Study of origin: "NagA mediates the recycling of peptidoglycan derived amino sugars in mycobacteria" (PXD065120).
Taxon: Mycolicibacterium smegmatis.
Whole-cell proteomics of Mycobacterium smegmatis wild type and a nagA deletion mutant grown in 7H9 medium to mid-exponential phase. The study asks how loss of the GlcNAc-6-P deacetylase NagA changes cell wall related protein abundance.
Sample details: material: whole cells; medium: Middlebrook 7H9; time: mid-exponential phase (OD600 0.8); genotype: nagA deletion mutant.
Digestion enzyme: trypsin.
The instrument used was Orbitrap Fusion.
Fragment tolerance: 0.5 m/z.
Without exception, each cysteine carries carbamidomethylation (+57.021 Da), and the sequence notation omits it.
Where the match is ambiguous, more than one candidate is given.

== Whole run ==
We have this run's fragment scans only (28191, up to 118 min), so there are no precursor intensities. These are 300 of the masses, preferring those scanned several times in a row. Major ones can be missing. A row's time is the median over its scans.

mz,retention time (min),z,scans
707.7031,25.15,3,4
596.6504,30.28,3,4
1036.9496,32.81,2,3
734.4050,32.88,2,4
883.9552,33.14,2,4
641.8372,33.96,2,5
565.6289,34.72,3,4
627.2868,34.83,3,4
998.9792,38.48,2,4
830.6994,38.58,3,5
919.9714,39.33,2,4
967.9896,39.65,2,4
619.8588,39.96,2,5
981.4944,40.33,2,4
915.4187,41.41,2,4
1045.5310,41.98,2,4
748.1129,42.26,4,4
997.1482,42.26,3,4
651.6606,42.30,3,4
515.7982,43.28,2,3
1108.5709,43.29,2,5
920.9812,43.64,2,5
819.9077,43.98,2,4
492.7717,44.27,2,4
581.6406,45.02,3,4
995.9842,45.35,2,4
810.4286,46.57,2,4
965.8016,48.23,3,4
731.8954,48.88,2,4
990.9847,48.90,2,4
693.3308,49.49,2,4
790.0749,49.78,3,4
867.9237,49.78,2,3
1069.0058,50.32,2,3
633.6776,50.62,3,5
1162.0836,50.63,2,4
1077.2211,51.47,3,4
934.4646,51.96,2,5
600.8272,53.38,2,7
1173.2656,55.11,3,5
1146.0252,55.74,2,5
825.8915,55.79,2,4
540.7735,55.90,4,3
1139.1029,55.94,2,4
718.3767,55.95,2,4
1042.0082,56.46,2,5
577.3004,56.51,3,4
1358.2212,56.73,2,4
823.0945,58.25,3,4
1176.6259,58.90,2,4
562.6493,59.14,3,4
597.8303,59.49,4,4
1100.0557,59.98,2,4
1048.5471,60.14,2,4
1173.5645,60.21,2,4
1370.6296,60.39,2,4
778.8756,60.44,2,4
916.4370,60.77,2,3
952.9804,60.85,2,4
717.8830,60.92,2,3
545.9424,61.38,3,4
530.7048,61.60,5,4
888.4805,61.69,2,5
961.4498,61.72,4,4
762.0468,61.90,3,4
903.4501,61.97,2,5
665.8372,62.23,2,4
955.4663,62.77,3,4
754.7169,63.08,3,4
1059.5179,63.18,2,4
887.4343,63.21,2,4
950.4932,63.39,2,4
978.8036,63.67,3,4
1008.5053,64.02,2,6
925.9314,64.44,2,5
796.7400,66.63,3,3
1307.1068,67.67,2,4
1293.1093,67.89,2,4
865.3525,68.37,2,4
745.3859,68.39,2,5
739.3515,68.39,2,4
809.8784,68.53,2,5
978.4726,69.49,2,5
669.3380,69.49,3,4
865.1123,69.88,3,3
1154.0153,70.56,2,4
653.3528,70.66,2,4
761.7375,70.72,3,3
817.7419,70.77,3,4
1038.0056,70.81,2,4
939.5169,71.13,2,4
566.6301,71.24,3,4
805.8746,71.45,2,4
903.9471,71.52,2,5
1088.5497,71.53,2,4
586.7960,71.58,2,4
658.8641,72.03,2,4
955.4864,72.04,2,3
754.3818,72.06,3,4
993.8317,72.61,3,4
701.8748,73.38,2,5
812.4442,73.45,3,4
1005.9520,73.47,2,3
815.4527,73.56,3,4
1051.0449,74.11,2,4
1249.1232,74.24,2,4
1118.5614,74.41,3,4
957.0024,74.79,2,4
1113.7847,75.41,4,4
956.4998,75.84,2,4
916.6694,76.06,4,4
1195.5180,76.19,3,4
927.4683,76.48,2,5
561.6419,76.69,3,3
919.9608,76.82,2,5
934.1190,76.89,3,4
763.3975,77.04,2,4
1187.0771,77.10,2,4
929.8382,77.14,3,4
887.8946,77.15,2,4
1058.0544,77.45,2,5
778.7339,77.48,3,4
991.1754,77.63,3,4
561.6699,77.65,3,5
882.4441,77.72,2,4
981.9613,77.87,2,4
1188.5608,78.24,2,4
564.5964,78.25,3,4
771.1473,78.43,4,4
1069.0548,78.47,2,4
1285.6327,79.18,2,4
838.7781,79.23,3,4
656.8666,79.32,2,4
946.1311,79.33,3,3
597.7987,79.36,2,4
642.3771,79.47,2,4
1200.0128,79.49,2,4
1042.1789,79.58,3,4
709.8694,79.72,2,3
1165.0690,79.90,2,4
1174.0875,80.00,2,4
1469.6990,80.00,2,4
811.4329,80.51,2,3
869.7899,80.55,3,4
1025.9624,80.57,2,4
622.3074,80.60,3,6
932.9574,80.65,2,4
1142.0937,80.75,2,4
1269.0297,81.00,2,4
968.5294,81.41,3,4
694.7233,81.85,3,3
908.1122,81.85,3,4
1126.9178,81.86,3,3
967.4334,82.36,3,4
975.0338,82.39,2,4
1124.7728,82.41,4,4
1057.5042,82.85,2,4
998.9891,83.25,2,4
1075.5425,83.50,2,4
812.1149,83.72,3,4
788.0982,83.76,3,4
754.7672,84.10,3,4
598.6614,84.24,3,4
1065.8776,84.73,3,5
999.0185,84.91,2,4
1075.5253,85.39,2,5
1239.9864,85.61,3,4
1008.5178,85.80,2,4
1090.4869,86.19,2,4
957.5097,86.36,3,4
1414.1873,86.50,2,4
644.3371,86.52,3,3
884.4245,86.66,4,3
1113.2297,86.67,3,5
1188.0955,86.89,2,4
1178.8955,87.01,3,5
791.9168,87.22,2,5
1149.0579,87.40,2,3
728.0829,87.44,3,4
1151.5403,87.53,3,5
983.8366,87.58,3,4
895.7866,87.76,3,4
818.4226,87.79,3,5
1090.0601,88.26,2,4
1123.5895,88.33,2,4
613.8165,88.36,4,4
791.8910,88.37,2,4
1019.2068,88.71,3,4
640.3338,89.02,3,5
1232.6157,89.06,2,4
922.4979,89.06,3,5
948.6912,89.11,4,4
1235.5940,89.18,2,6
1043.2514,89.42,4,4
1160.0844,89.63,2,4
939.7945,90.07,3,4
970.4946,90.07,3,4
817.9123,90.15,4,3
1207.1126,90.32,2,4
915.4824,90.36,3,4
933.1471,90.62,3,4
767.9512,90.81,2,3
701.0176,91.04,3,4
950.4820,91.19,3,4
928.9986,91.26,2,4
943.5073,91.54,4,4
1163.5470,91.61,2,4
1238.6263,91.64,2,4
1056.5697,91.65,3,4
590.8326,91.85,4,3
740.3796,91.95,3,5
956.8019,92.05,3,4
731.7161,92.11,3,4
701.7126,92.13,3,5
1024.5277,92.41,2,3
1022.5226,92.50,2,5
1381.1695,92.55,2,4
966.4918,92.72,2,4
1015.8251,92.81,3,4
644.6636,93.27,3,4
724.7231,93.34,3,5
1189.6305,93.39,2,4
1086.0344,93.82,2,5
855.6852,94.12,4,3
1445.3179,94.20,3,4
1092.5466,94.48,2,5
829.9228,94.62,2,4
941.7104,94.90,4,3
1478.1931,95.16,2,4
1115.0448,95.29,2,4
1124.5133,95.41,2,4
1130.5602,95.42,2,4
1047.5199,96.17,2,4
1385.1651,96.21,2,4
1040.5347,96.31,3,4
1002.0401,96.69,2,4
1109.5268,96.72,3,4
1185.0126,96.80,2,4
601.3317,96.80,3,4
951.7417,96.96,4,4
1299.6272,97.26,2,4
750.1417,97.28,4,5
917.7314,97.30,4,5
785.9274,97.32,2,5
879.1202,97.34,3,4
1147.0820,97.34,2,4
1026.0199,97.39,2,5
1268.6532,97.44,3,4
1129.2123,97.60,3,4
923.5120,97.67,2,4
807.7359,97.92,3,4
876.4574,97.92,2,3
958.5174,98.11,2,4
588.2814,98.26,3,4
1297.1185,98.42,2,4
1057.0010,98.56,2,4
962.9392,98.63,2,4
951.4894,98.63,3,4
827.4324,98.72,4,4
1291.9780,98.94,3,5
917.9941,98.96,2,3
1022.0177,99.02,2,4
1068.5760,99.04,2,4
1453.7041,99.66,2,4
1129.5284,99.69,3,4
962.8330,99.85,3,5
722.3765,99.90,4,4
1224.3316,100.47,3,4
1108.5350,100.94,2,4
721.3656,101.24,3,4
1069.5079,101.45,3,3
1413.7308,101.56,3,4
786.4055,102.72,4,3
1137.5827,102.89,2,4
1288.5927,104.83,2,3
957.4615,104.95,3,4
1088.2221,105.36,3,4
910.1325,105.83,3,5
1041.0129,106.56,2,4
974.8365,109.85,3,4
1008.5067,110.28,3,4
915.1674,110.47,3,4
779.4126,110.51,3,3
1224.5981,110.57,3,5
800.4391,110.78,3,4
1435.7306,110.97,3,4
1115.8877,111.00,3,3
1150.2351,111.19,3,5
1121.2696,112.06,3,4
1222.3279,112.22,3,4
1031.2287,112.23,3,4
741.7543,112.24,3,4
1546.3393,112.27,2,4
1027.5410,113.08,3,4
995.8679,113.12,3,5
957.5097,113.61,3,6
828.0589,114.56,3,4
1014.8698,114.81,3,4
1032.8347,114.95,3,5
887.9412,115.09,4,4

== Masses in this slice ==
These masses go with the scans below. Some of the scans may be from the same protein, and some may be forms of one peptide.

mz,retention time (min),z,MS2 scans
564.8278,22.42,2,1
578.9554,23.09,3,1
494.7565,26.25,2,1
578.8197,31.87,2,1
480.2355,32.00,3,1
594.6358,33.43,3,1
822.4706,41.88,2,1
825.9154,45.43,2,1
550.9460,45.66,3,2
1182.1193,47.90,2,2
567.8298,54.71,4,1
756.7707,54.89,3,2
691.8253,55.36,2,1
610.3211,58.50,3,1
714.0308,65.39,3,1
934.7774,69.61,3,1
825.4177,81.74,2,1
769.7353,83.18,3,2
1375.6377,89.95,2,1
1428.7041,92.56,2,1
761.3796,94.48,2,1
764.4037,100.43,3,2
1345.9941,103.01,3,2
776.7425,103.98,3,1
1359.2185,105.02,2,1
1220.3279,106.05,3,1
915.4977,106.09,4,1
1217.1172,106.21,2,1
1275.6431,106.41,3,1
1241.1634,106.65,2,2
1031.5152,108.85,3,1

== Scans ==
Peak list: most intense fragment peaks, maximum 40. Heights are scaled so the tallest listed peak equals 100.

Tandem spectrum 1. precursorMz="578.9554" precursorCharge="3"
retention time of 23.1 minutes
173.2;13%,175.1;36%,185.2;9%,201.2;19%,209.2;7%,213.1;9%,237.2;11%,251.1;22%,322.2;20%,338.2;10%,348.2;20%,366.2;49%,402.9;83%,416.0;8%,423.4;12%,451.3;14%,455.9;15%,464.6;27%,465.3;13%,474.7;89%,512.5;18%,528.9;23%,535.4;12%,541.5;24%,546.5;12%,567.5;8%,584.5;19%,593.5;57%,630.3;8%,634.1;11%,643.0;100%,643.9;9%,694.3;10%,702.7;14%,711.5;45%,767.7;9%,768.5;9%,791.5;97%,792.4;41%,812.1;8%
Annotated peaks: 173.2 (a2), 175.1 (y1), 201.2 (b2), 402.9 (y7(2+)), 451.3 (b4), 474.7 (y12(3+)), 512.5 (y13(3+)), 528.9 (y9(2+)), 541.5 (y14(3+)), 593.5 (y10(2+)), 643.0 (y11(2+)), 711.5 (y12(2+))
Candidate: LSLHVEHDAGERTDR - 0.99

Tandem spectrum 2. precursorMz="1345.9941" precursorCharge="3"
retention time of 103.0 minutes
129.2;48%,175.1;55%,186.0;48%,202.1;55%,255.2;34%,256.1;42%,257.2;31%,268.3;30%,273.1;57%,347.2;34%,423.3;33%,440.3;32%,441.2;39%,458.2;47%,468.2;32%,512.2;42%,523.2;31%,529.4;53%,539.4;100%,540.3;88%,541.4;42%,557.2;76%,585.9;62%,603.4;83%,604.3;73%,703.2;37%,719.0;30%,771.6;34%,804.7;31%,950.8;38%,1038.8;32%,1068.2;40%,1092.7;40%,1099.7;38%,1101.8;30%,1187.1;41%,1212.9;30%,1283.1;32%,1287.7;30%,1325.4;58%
Annotated peaks: no ion series assigned
Candidate: no confident match

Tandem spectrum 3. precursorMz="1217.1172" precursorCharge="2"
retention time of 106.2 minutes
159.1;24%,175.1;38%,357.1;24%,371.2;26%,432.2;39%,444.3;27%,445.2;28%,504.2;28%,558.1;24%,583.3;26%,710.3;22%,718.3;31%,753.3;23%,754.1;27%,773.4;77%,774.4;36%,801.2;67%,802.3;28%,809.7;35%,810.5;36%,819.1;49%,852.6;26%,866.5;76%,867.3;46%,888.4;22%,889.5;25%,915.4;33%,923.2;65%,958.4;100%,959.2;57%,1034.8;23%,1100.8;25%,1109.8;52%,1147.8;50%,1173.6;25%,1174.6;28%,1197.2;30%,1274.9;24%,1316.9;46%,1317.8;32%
Annotated peaks: 159.1 (imm W), 175.1 (y1), 432.2 (y3), 504.2 (b4), 773.4 (y6), 774.4 (y6 M+1), 888.4 (y7), 1173.6 (y10)
Candidate: FVEQFGEPVQVLTADPMIAWR - 0.90

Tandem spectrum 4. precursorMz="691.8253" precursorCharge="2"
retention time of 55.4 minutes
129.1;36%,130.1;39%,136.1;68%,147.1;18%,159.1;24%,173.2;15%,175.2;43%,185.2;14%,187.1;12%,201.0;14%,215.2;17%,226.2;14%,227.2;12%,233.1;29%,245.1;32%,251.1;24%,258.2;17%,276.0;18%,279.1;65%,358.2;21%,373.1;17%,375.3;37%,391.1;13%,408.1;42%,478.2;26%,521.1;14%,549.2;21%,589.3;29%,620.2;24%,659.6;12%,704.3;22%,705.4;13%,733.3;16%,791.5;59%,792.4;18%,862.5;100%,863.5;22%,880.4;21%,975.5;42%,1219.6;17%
Annotated peaks: 175.2 (y1), 245.1 (y2-NH3), 251.1 (a2), 279.1 (b2), 358.2 (y3-NH3), 375.3 (y3), 391.1 (b3-NH3), 408.1 (b3), 521.1 (b4), 589.3 (y5), 704.3 (y6), 791.5 (y7), 792.4 (y7 M+1), 862.5 (y8), 863.5 (y8 M+1), 975.5 (y9), 1219.6 (y11)
Candidate: YDELASDVDLSR - 0.99

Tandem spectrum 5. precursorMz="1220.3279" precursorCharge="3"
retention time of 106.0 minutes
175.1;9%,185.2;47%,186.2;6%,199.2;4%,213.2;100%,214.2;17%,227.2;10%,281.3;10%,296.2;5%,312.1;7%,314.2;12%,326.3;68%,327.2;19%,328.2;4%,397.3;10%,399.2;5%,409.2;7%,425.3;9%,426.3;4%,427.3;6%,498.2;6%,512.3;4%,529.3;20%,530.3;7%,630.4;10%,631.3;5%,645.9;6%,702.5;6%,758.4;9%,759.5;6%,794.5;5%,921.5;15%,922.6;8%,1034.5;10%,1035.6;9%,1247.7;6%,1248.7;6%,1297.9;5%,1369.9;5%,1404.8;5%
Annotated peaks: 175.1 (y1), 185.2 (a2), 213.2 (b2), 326.3 (b3), 397.3 (a4), 425.3 (b4), 512.3 (y5-NH3), 529.3 (y5), 530.3 (y5 M+1), 630.4 (y6), 702.5 (y13(2+)), 758.4 (y7), 794.5 (y22(3+)), 921.5 (y8), 1034.5 (y9), 1247.7 (y11), 1404.8 (y27(2+))
Candidate: LVIVPESIAGSPDDLHALLVSEGVNVLYQTPSAVR - 0.90

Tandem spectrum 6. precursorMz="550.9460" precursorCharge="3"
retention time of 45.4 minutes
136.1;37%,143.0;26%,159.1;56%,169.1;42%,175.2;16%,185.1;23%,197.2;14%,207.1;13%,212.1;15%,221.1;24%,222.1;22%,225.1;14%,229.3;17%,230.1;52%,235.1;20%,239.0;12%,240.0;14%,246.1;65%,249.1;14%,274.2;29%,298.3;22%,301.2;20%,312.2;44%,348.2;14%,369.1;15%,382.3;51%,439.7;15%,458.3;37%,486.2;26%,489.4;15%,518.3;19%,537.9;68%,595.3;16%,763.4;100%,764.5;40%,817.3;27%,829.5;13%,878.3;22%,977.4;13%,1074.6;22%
Annotated peaks: 136.1 (imm Y), 159.1 (b2), 175.2 (y1), 212.1 (b3-H2O), 230.1 (b3), 246.1 (y2), 298.3 (y5(2+)), 301.2 (b4), 382.3 (y7(2+)), 439.7 (y8(2+)), 458.3 (y4), 489.4 (y9(2+)), 537.9 (y10(2+)), 595.3 (y5), 763.4 (y7), 764.5 (y7 M+1), 878.3 (y8), 977.4 (y9), 1074.6 (y10)
Candidate: TGAAYLPVDPAHPDAR - 0.99

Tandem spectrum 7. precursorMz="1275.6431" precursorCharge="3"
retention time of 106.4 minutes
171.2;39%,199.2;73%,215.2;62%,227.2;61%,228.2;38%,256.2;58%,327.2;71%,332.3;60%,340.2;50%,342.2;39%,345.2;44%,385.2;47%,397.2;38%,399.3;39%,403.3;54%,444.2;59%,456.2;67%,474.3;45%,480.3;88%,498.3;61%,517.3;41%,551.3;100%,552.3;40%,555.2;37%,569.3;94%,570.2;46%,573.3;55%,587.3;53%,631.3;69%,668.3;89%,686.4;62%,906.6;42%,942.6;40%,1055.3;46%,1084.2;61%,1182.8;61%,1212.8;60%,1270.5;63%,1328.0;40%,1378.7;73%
Annotated peaks: 215.2 (a2), 332.3 (y4), 340.2 (b3-H2O), 397.2 (b4-H2O), 403.3 (y5), 498.3 (b5-H2O), 517.3 (y6), 569.3 (b6-H2O), 570.2 (b6-H2O M+1), 587.3 (b6), 631.3 (y7), 668.3 (b7-H2O), 686.4 (b7), 942.6 (y10), 1055.3 (y21(2+)), 1212.8 (y24(2+)), 1270.5 (y25(2+)), 1328.0 (y26(2+))
Candidate: EIDGTAVVADVTDDESVNALAAQLDRVDVLVNNAGGAK - 0.90

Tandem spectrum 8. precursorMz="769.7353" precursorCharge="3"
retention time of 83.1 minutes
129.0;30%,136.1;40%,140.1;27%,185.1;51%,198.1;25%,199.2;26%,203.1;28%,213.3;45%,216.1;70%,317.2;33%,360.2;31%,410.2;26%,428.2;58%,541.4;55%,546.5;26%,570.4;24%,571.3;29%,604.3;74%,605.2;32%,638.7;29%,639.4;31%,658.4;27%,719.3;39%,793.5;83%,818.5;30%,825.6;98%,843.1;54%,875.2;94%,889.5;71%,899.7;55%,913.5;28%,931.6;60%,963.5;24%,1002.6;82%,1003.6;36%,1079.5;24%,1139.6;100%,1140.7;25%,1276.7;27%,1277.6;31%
Annotated peaks: 203.1 (a2), 360.2 (y6(2+)), 410.2 (y7(2+)), 428.2 (b4-H2O), 570.4 (y10(2+)), 604.3 (y5), 605.2 (y5 M+1), 638.7 (y11(2+)), 658.4 (b6), 719.3 (y6), 818.5 (y7), 825.6 (y14(2+)), 875.2 (y15(2+)), 889.5 (y8), 931.6 (y16(2+)), 1002.6 (y9), 1003.6 (y9 M+1), 1139.6 (y10), 1140.7 (y10 M+1), 1276.7 (y11)
Candidate: ETSQLVLM[Oxidation]IHHLAVDGVSWR - 0.99

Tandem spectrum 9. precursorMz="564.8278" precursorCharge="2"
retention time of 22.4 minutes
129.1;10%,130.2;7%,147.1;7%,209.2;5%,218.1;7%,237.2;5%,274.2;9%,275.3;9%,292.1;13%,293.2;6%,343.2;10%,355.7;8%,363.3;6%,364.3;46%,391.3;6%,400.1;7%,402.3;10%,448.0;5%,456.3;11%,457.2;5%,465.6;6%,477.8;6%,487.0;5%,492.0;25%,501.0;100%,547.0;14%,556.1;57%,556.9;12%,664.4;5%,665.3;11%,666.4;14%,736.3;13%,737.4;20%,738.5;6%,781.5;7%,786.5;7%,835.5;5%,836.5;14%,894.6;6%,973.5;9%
Annotated peaks: 129.1 (a1 or y1-H2O), 147.1 (y1), 218.1 (y2), 343.2 (b3), 364.3 (b6(2+)), 402.3 (y4), 456.3 (b8(2+)), 477.8 (y9-H2O(2+)), 487.0 (y9(2+)), 492.0 (b9(2+)), 556.1 (prec-H2O(2+)), 781.5 (b7-NH3), 786.5 (y7), 894.6 (b8-NH3)
Candidate: RADRIDALAK - 0.99

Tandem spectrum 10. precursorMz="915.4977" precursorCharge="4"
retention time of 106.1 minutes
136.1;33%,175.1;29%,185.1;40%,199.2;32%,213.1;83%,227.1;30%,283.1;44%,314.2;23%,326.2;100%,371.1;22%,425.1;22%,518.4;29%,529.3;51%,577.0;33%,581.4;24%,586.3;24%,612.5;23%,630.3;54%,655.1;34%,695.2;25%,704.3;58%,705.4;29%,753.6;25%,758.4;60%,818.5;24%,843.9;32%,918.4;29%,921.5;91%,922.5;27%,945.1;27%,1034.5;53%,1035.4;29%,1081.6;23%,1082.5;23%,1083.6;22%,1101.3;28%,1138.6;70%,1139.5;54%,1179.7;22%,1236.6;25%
Same neutral mass as scan 5, in a different charge state and at about the same time. The peaks in common include that scan's b2, b3, y1, y5, y6, y7, y8 and y9.
Annotated peaks: 136.1 (imm Y), 175.1 (y1), 185.1 (a2), 213.1 (b2), 326.2 (b3), 529.3 (y5), 630.3 (y6), 758.4 (y7), 921.5 (y8), 1034.5 (y9), 1035.4 (y9 M+1)
Candidate: LVIVPESIAGSPDDLHALLVSEGVNVLYQTPSAVR - 0.90

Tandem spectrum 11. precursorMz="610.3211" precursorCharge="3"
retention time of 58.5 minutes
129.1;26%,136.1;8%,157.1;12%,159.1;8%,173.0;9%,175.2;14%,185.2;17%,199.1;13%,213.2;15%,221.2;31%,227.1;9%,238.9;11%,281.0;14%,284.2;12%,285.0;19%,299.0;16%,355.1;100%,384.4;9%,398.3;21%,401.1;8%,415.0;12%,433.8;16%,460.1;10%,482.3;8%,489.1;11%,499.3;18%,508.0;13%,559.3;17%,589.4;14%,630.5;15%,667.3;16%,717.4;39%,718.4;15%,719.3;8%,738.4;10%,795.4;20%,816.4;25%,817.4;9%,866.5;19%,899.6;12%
Annotated peaks: 136.1 (b2(2+)), 157.1 (y1-H2O), 159.1 (imm W), 175.2 (y1), 384.4 (b3), 398.3 (b8(2+)), 433.8 (b9(2+)), 460.1 (y3), 482.3 (y8(2+) or b4-NH3), 499.3 (b4), 559.3 (y4), 630.5 (y5), 667.3 (b6), 717.4 (y6), 718.4 (y6 M+1), 738.4 (b7), 795.4 (b8), 816.4 (y7), 817.4 (y7 M+1), 866.5 (b9)
Candidate: NRLDPAAGAM[Oxidation]VSAVWVR - 0.99

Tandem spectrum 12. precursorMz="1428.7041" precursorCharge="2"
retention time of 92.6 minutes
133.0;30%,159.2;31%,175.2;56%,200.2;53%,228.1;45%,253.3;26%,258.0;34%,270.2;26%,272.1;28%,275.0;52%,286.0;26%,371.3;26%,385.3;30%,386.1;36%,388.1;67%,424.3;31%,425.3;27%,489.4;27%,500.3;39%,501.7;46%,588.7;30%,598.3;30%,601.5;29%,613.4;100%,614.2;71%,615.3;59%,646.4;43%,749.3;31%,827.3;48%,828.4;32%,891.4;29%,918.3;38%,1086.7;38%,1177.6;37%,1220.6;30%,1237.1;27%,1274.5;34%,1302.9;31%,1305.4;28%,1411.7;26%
Annotated peaks: 159.2 (imm W), 175.2 (y1), 228.1 (y2-H2O), 253.3 (b2-NH3), 270.2 (b2), 286.0 (y3-NH3), 601.5 (y7), 613.4 (b5), 827.3 (y9), 828.4 (y9 M+1), 1086.7 (b9), 1302.9 (b11)
Candidate: LRVEDTQEDTDEWSLLVPEAGAVGAR - 0.90

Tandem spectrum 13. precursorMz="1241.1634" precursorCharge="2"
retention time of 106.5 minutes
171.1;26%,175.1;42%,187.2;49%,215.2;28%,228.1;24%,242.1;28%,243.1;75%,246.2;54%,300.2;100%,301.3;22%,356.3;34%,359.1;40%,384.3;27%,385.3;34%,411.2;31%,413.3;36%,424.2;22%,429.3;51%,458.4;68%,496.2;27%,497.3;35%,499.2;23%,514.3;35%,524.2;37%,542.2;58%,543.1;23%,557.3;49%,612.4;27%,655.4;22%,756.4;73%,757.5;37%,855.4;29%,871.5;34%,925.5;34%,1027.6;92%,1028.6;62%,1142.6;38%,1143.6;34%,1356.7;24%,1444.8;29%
Annotated peaks: 175.1 (y1), 215.2 (a2), 228.1 (y2-H2O), 243.1 (b2), 246.2 (y2), 356.3 (b3), 359.1 (y3), 413.3 (b4), 458.4 (y4), 514.3 (a5), 524.2 (b5-H2O), 542.2 (b5), 543.1 (b5 M+1), 557.3 (y5), 612.4 (y12-H2O(2+)), 655.4 (b6), 756.4 (y7), 757.5 (y7 M+1), 871.5 (y8), 925.5 (b9), 1027.6 (y10), 1028.6 (y10 M+1), 1142.6 (y11), 1143.6 (y11 M+1), 1356.7 (y13)
Candidate: IELGEIQAALSDVDGVDQAVVIAR - 0.99

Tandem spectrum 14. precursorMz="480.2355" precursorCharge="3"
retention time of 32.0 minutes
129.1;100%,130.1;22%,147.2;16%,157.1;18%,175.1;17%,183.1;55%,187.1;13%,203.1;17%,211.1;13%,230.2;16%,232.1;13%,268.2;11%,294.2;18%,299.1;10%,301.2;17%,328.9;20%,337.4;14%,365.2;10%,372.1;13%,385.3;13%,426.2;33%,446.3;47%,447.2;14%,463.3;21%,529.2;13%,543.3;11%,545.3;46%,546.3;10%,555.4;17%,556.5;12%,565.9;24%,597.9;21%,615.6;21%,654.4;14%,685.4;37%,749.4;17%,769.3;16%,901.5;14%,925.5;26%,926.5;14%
Annotated peaks: 157.1 (y1-H2O), 175.1 (y1 or a2), 203.1 (b2), 232.1 (y2), 385.3 (y7(2+)), 426.2 (y4), 463.3 (y9(2+)), 543.3 (a6), 555.4 (y5), 654.4 (y6), 769.3 (y7), 925.5 (y9), 926.5 (y9 M+1)
Candidate: SDTPIGVDVEGHGR - 0.99

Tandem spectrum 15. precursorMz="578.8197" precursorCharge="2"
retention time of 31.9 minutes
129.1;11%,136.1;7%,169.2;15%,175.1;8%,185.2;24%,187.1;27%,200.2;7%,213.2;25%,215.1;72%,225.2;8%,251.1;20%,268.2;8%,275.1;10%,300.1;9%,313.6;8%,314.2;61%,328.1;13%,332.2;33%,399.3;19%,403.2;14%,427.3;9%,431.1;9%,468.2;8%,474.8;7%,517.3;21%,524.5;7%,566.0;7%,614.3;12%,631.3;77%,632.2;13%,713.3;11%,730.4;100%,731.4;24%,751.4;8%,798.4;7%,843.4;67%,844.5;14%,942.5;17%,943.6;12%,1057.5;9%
Relative to scan 7, the neutral mass is about 2668.28 Da lighter. Recurring here: that scan's y4, y5, y6, y7 and y10.
Annotated peaks: 129.1 (y1-H2O), 187.1 (a2), 200.2 (y2-H2O), 215.1 (b2), 275.1 (y3), 314.2 (b3), 332.2 (y4), 399.3 (a4), 403.2 (y5), 427.3 (b4), 517.3 (y6), 614.3 (y7-NH3), 631.3 (y7), 632.2 (y7 M+1), 713.3 (y8-NH3), 730.4 (y8), 731.4 (y8 M+1), 843.4 (y9), 844.5 (y9 M+1), 942.5 (y10), 943.6 (y10 M+1), 1057.5 (y11)
Candidate: VDVLVNNAGGAK - 0.99

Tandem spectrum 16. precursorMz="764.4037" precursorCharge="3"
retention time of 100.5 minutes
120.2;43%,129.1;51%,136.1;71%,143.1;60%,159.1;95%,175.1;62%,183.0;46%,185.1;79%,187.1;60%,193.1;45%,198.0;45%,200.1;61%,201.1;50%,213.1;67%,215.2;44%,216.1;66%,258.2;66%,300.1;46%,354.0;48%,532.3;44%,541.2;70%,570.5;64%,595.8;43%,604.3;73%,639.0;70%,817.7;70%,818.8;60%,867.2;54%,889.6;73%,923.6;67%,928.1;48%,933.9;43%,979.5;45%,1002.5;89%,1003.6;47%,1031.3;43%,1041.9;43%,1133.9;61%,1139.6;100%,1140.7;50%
Relative to scan 8, this peptide measures about 15.99 Da lighter. Recurring here: that scan's y5, y8, y9, y10, y10(2+) and y11(2+). Shifted by that mass, divided by the ion's charge: scan 8's y14(2+) to 817.7, y15(2+) to 867.2, y16(2+) to 923.6.
Annotated peaks: 159.1 (imm W), 175.1 (y1), 213.1 (b2-H2O), 300.1 (b3-H2O), 541.2 (b5-H2O), 570.5 (y10(2+)), 604.3 (y5), 639.0 (y11(2+)), 817.7 (y14(2+)), 867.2 (y15(2+)), 889.6 (y8), 923.6 (y16(2+)), 1002.5 (y9), 1003.6 (y9 M+1), 1031.3 (y18(2+)), 1139.6 (y10), 1140.7 (y10 M+1)
Candidate: ETSQLVLMIHHLAVDGVSWR - 0.99

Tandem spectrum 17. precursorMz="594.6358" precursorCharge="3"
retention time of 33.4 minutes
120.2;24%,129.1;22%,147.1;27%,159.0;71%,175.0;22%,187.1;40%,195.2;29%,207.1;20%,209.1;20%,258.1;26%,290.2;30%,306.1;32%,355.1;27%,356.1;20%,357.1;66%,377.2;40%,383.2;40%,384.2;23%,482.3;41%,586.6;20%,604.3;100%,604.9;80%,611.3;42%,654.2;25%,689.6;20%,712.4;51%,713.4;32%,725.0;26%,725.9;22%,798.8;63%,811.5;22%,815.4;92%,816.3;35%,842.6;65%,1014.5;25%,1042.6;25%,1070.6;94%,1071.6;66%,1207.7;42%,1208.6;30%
Annotated peaks: 120.2 (imm F), 159.0 (a2), 175.0 (y1), 187.1 (b2), 306.1 (a3 or y5(2+)), 383.2 (y3), 482.3 (y4), 586.6 (b12(2+)), 604.3 (y11(2+)), 611.3 (y5), 654.2 (y12(2+)), 689.6 (y13(2+)), 712.4 (y6 or b7), 725.0 (y14(2+)), 798.8 (y15(2+)), 811.5 (y7), 1042.6 (a11), 1070.6 (y10 or b11), 1207.7 (y11), 1208.6 (y11 M+1)
Candidate: VSFAAVHGSDVTEVHAR - 0.99

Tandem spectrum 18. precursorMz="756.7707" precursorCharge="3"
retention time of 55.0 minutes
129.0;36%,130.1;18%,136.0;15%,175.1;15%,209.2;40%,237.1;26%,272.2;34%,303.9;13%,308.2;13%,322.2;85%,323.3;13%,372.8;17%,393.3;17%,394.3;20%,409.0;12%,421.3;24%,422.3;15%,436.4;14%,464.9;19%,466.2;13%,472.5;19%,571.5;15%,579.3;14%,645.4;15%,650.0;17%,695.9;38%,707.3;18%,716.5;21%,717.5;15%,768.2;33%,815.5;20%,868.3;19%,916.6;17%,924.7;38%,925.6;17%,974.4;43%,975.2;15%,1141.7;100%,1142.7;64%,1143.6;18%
Annotated peaks: 175.1 (y1), 272.2 (y2), 322.2 (b3), 393.3 (a4), 421.3 (b4), 436.4 (b8(2+)), 464.9 (b9(2+)), 571.5 (y11(2+)), 579.3 (y17(3+)), 645.4 (y5), 650.0 (y19(3+)), 695.9 (y20(3+)), 716.5 (y6), 768.2 (y15(2+)), 815.5 (y7), 868.3 (y17(2+)), 916.6 (y8), 924.7 (y18(2+)), 974.4 (y19(2+)), 1141.7 (y11), 1142.7 (y11 M+1)
Candidate: LAHVLAEHGAKPGATVAFLIPR - 0.99

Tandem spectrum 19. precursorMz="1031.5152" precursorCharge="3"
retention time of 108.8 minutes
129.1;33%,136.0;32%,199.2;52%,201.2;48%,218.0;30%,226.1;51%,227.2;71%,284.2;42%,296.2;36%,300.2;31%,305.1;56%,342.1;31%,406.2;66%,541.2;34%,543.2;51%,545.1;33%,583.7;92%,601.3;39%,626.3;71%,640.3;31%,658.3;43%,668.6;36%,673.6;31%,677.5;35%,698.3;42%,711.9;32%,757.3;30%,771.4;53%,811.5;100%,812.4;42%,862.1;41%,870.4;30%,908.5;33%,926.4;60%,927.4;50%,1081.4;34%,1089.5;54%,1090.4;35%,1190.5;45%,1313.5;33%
Annotated peaks: 129.1 (y1-H2O), 136.0 (imm Y), 199.2 (a2), 218.0 (y2), 227.2 (b2), 305.1 (y3), 342.1 (b3), 406.2 (y4), 601.3 (b6), 626.3 (y6), 640.3 (b7-H2O), 658.3 (b7), 771.4 (b8), 811.5 (y9), 812.4 (y9 M+1), 926.4 (y10), 1089.5 (y11), 1090.4 (y11 M+1), 1190.5 (y12)
Candidate: LIDSGDGLIVTVTSIAAFETYDGGAGYTSAK - 0.90

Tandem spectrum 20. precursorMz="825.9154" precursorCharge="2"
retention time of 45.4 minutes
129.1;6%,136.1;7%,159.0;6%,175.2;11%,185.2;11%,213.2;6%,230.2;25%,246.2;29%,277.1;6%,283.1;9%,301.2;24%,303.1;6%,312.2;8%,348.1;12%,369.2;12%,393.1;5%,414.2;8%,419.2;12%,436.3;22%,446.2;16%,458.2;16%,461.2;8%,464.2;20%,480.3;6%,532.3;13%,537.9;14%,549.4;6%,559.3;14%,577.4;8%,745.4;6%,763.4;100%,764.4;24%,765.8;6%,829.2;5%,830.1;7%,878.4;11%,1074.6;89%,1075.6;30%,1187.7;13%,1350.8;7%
The same neutral mass as scan 6, in a different charge state and at about the same time. The peaks in common include that scan's b4, y1, y2, y4, y7, y8, y10 and y10(2+).
Annotated peaks: 136.1 (imm Y), 159.0 (b2), 175.2 (y1), 213.2 (b3-NH3), 230.2 (b3), 246.2 (y2), 283.1 (b4-H2O), 301.2 (b4), 436.3 (a5), 446.2 (b5-H2O), 458.2 (y4), 464.2 (b5), 480.3 (y9-H2O(2+)), 537.9 (y10(2+)), 549.4 (a6), 559.3 (b6-H2O), 763.4 (y7), 764.4 (y7 M+1), 878.4 (y8), 1074.6 (y10), 1075.6 (y10 M+1), 1187.7 (y11), 1350.8 (y12)
Candidate: TGAAYLPVDPAHPDAR - 0.99

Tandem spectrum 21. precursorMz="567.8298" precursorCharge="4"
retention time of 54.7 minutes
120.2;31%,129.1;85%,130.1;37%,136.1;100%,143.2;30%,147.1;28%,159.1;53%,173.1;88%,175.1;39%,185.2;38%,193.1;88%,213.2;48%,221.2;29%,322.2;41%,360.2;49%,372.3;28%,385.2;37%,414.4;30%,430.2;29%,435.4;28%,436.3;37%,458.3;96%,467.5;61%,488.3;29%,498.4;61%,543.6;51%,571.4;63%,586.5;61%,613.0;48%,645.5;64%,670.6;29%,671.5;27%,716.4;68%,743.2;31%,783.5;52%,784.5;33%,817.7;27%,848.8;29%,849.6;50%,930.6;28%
The same neutral mass as scan 18, in a different charge state and at about the same time. Recurring here: scan 18's b3, b8(2+), y1, y5, y6 and y11(2+).
Annotated peaks: 120.2 (imm F), 175.1 (y1), 185.2 (b2), 322.2 (b3), 385.2 (y3), 436.3 (b8(2+)), 498.4 (y4), 571.4 (y11(2+)), 613.0 (b12(2+)), 645.5 (y5), 716.4 (y6)
Candidate: LAHVLAEHGAKPGATVAFLIPR - 0.99

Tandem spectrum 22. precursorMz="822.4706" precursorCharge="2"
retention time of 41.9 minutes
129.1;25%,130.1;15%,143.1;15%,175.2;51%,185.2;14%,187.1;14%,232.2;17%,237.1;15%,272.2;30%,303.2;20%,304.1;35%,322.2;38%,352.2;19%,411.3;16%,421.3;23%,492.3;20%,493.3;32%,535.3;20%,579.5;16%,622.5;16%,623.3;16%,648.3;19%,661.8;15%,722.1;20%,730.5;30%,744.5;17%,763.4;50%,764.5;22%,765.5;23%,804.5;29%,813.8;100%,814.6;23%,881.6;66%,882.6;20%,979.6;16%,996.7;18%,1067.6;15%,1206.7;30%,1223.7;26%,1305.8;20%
Annotated peaks: 175.2 (y1), 185.2 (b2), 272.2 (y2), 304.1 (b3-H2O), 322.2 (b3), 411.3 (y3-NH3), 421.3 (b4), 535.3 (b5), 622.5 (y5-H2O), 648.3 (b6), 661.8 (y11(2+)), 730.5 (y12(2+)), 763.4 (b7), 764.5 (b7 M+1), 813.8 (prec-H2O(2+)), 881.6 (y7), 882.6 (y7 M+1), 979.6 (y8-NH3), 996.7 (y8), 1206.7 (y10-NH3), 1223.7 (y10), 1305.8 (y11-NH3)
Candidate: PSHVNLDQIVIRPR - 0.99

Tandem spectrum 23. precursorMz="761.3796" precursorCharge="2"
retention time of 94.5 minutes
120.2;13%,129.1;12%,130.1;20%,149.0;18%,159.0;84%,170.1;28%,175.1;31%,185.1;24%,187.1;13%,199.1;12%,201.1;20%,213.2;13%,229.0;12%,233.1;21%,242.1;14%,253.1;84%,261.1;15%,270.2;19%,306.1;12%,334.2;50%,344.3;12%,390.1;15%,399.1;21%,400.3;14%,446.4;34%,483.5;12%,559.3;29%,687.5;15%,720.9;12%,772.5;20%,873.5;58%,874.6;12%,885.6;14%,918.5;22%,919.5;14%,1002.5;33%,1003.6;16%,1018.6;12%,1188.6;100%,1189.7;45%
Annotated peaks: 175.1 (y1), 270.2 (y2-H2O), 306.1 (a2), 334.2 (b2), 446.4 (y4), 559.3 (y5), 772.5 (y7), 873.5 (y8), 874.6 (y8 M+1), 1002.5 (y9), 1003.6 (y9 M+1), 1188.6 (y10), 1189.7 (y10 M+1)
Candidate: WM[Oxidation]WETNVLGTLR - 0.99

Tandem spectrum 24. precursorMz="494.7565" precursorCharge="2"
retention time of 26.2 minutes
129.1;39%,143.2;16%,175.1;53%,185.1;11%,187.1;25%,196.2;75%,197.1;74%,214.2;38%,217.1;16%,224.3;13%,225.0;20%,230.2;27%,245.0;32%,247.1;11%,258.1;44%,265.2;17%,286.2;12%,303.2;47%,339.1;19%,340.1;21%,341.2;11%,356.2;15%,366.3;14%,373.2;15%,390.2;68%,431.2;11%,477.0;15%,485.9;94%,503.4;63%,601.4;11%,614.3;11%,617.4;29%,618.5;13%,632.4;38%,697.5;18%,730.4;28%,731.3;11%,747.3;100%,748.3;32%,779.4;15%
Annotated peaks: 175.1 (y1), 214.2 (a2), 225.0 (b2-NH3), 286.2 (y2-NH3), 303.2 (y2), 339.1 (b3-H2O), 340.1 (b3-NH3), 373.2 (y3-NH3), 390.2 (y3), 485.9 (prec-H2O(2+)), 503.4 (y4), 614.3 (y5-H2O), 632.4 (y5), 730.4 (y6-NH3), 731.3 (y6-NH3 M+1), 747.3 (y6), 748.3 (y6 M+1)
Candidate: QIDELSQR - 0.99

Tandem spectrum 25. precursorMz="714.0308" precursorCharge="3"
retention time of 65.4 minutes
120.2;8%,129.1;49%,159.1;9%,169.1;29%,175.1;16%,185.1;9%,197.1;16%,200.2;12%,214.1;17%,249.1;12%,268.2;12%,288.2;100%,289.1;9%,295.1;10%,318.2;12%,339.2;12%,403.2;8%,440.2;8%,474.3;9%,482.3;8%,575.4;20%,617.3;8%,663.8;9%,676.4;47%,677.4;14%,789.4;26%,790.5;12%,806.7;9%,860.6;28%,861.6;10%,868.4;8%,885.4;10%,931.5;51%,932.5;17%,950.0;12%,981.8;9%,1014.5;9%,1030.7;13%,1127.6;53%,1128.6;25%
Annotated peaks: 120.2 (imm F), 175.1 (y1), 288.2 (y2), 318.2 (b3), 403.2 (y3), 474.3 (y4), 575.4 (y5), 663.8 (y13(2+)), 676.4 (y6), 677.4 (y6 M+1), 789.4 (y7), 790.5 (y7 M+1), 860.6 (y8), 861.6 (y8 M+1), 885.4 (b8), 931.5 (y9), 932.5 (y9 M+1), 1030.7 (y10), 1127.6 (y11), 1128.6 (y11 M+1)
Candidate: IGFM[Oxidation]M[Oxidation]SDAKPVAALTTADLR - 0.99

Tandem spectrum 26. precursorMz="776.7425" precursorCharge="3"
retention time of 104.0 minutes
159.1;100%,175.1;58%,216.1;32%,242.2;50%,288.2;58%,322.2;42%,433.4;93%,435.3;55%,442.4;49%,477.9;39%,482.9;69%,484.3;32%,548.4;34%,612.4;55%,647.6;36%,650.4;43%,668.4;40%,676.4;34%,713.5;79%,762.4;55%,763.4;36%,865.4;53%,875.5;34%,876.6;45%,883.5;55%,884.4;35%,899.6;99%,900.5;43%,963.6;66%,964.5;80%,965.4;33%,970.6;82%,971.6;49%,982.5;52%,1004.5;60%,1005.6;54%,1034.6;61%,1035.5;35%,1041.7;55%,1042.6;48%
Annotated peaks: 159.1 (imm W), 175.1 (y1), 216.1 (b2), 322.2 (y2), 435.3 (y3), 442.4 (b8(2+)), 548.4 (y4), 612.4 (b11(2+)), 650.4 (b6-H2O), 668.4 (b6), 676.4 (y5), 865.4 (b8-H2O), 883.5 (b8), 884.4 (b8 M+1), 963.6 (y7), 964.5 (b9-H2O), 965.4 (b9-H2O M+1), 982.5 (b9), 1004.5 (b18(2+)), 1034.6 (y8), 1035.5 (y8 M+1)
Candidate: SQHTTINTVLQAAWTQLLM[Oxidation]R - 0.99

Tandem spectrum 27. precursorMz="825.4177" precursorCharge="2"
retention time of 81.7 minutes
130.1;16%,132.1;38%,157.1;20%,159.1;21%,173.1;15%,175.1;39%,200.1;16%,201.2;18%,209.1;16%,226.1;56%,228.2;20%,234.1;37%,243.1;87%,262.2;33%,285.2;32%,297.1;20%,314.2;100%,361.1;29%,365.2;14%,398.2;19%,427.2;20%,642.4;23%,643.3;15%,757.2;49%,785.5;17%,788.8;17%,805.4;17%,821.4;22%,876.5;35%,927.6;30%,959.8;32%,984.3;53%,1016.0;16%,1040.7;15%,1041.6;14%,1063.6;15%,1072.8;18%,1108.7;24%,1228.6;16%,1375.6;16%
Annotated peaks: 130.1 (y1-NH3), 159.1 (imm W), 200.1 (y2-H2O), 201.2 (y2-NH3), 234.1 (a2), 262.2 (b2), 361.1 (b3), 805.4 (y8), 876.5 (y9)
Candidate: NFVNWLATQDATAAK - 0.90

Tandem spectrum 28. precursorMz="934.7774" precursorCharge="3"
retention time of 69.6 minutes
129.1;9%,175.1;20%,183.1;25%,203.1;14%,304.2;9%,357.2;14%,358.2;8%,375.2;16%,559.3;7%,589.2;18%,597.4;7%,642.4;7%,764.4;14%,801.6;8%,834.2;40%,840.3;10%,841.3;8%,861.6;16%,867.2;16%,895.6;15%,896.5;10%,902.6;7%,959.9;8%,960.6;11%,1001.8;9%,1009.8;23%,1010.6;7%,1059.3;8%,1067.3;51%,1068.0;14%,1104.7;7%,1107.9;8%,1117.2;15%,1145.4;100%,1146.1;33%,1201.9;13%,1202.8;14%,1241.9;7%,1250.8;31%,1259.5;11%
Relative to scan 14, the neutral mass is about 1363.63 Da heavier. The peaks in common include that scan's b2. Moved by the same mass, divided by the ion's charge: scan 14's y7(2+) to 1067.3 (y19(2+) here), y9(2+) to 1145.4 (y21(2+) here).
Annotated peaks: 175.1 (y1), 203.1 (b2), 304.2 (b3), 357.2 (y3-H2O), 375.2 (y3), 589.2 (y5), 597.4 (y16(3+)), 642.4 (a7), 801.6 (y22(3+)), 834.2 (y23(3+)), 867.2 (y15(2+)), 895.6 (y16(2+)), 959.9 (y17(2+)), 1009.8 (y18(2+)), 1067.3 (y19(2+)), 1104.7 (y10), 1145.4 (y21(2+)), 1201.9 (y22(2+)), 1241.9 (y23-NH3(2+))
Candidate: SDTPIGVDVEGHGRYDELASDVDLSR - 0.99

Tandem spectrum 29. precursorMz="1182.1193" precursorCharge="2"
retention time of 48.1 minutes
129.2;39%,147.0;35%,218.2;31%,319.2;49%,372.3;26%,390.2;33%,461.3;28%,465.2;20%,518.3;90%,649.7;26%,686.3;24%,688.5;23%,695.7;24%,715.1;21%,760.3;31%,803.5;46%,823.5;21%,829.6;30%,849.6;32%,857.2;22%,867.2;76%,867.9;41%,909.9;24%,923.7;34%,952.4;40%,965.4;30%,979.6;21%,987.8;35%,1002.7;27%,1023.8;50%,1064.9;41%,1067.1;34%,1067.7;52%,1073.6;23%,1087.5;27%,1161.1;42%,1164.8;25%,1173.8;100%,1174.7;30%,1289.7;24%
Annotated peaks: 129.2 (y1-H2O), 147.0 (y1), 218.2 (y2), 319.2 (y3), 390.2 (y4), 461.3 (y5), 465.2 (b4), 518.3 (y6), 686.3 (b13-H2O(2+)), 688.5 (y8), 823.5 (b7), 867.2 (b18(2+)), 923.7 (b19(2+)), 1067.1 (y23(2+)), 1073.6 (b10-NH3 or b23(2+)), 1174.7 (y14)
Candidate: [Acetyl]-STPHSDRPVAVVTGASAGIGAATAK - 0.99

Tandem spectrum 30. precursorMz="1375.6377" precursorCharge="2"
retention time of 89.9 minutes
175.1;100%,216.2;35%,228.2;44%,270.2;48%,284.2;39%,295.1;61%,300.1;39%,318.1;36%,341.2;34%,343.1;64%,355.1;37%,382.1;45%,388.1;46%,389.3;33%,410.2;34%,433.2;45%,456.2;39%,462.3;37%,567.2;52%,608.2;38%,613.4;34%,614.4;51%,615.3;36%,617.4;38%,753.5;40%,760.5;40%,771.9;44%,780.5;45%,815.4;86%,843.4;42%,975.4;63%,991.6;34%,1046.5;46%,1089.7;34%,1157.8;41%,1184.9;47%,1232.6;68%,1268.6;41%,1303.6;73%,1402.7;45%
Annotated peaks: 175.1 (y1), 295.1 (b2), 382.1 (b3), 608.2 (b5), 617.4 (y5), 815.4 (y7), 843.4 (y16(2+)), 975.4 (y8), 1046.5 (y9), 1232.6 (y11), 1303.6 (y12), 1402.7 (y13)
Candidate: M[Oxidation]M[Oxidation]SPEGLEGTALVVAGEACPTEVVDR - 0.99

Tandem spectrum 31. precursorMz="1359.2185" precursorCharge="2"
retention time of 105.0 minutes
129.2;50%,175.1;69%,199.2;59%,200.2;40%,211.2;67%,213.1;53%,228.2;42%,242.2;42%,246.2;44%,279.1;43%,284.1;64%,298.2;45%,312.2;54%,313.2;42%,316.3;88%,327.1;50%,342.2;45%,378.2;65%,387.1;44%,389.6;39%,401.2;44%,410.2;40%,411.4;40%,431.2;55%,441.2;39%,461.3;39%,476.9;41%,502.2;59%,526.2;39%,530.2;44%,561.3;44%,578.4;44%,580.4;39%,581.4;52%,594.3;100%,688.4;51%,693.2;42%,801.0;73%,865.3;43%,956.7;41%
Annotated peaks: 175.1 (y1), 246.2 (y2), 279.1 (b2), 378.2 (b3), 581.4 (y5), 594.3 (b5), 693.2 (b6), 801.0 (y14(2+)), 956.7 (y17(2+))
Candidate: YDVTDVLPLTPVQQGLLFHSTFAR - 0.90

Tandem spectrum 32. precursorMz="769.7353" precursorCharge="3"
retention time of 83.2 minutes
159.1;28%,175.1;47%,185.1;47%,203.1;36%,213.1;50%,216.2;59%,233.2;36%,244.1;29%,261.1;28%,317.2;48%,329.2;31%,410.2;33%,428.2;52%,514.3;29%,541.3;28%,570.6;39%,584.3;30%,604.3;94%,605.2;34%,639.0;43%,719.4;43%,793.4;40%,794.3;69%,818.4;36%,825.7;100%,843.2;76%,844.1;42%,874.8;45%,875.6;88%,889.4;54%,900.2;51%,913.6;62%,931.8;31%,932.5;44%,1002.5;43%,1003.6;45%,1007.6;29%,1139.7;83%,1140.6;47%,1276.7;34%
The same precursor as scan 8 and at about the same time. Shared peaks include that scan's y9, y10, y10(2+), y11, y11(2+), y14(2+), y15(2+) and y16(2+).
Annotated peaks: 159.1 (imm W), 175.1 (y1), 203.1 (a2), 541.3 (b5-H2O), 570.6 (y10(2+)), 604.3 (y5), 605.2 (y5 M+1), 639.0 (y11(2+)), 719.4 (y6), 818.4 (y7), 825.7 (y14(2+)), 874.8 (y15(2+)), 889.4 (y8), 931.8 (y16(2+)), 1002.5 (y9), 1139.7 (y10), 1140.6 (y10 M+1), 1276.7 (y11)
Candidate: ETSQLVLM[Oxidation]IHHLAVDGVSWR - 0.99

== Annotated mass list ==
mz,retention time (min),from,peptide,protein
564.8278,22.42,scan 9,RADRIDALAK,Short-chain dehydrogenase/reductase SDR (I7FEW0)
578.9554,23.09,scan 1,LSLHVEHDAGERTDR,mps2
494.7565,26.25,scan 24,QIDELSQR,mps2
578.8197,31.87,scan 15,VDVLVNNAGGAK,Short-chain dehydrogenase/reductase SDR (I7FEW0)
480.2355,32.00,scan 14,SDTPIGVDVEGHGR,mps2
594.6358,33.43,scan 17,VSFAAVHGSDVTEVHAR,mps2
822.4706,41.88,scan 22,PSHVNLDQIVIRPR,Short-chain dehydrogenase/reductase SDR (I7FEW0)
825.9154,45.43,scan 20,TGAAYLPVDPAHPDAR,mps2
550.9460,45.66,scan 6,TGAAYLPVDPAHPDAR,mps2
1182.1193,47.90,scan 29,[Acetyl]-STPHSDRPVAVVTGASAGIGAATAK,Short-chain dehydrogenase/reductase SDR (I7FEW0)
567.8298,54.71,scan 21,LAHVLAEHGAKPGATVAFLIPR,mps2
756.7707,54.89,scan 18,LAHVLAEHGAKPGATVAFLIPR,mps2
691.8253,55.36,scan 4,YDELASDVDLSR,mps2
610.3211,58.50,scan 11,NRLDPAAGAM[Oxidation]VSAVWVR,mps2
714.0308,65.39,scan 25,IGFM[Oxidation]M[Oxidation]SDAKPVAALTTADLR,mps2
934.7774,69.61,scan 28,SDTPIGVDVEGHGRYDELASDVDLSR,mps2
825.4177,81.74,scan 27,NFVNWLATQDATAAK,mps2
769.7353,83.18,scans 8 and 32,ETSQLVLM[Oxidation]IHHLAVDGVSWR,mps2
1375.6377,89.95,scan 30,M[Oxidation]M[Oxidation]SPEGLEGTALVVAGEACPTEVVDR,mps2
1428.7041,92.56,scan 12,LRVEDTQEDTDEWSLLVPEAGAVGAR,mps2
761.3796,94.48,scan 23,WM[Oxidation]WETNVLGTLR,Short-chain dehydrogenase/reductase SDR (I7FEW0)
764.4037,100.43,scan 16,ETSQLVLMIHHLAVDGVSWR,mps2
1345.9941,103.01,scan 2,unlabelled,-
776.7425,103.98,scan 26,SQHTTINTVLQAAWTQLLM[Oxidation]R,mps2
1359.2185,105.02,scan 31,YDVTDVLPLTPVQQGLLFHSTFAR,mps2
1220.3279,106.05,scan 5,LVIVPESIAGSPDDLHALLVSEGVNVLYQTPSAVR,mps2
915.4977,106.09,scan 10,LVIVPESIAGSPDDLHALLVSEGVNVLYQTPSAVR,mps2
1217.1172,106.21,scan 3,FVEQFGEPVQVLTADPMIAWR,mps2
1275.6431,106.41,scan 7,EIDGTAVVADVTDDESVNALAAQLDRVDVLVNNAGGAK,Short-chain dehydrogenase/reductase SDR (I7FEW0)
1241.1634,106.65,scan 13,IELGEIQAALSDVDGVDQAVVIAR,mps2
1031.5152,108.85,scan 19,LIDSGDGLIVTVTSIAAFETYDGGAGYTSAK,Short-chain dehydrogenase/reductase SDR (I7FEW0)

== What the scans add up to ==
- Scans 1, 3, 4, 5, 6, 8, 10, 11, 12, 13, 14, 16, 17, 18, 20, 21, 24, 25, 26, 27, 28, 30, 31 and 32: 19 peptides of Linear gramicidin synthetase subunit D (mps2, Q3L891). These scans cover residues 79-100, 114-149, 671-696, 715-751, 871-896, 1079-1110, 1152-1172, 1259-1273, 1319-1338, 1744-1804, 1932-1955 and 2093-2124 of its 2559 residues.
- Scans 7, 9, 15, 19, 22, 23 and 29: 7 peptides of Short-chain dehydrogenase/reductase SDR (MSMEI_0908, I7FEW0). These scans cover residues 2-26, 41-88, 103-114, 123-153 and 224-237 of its 249 residues.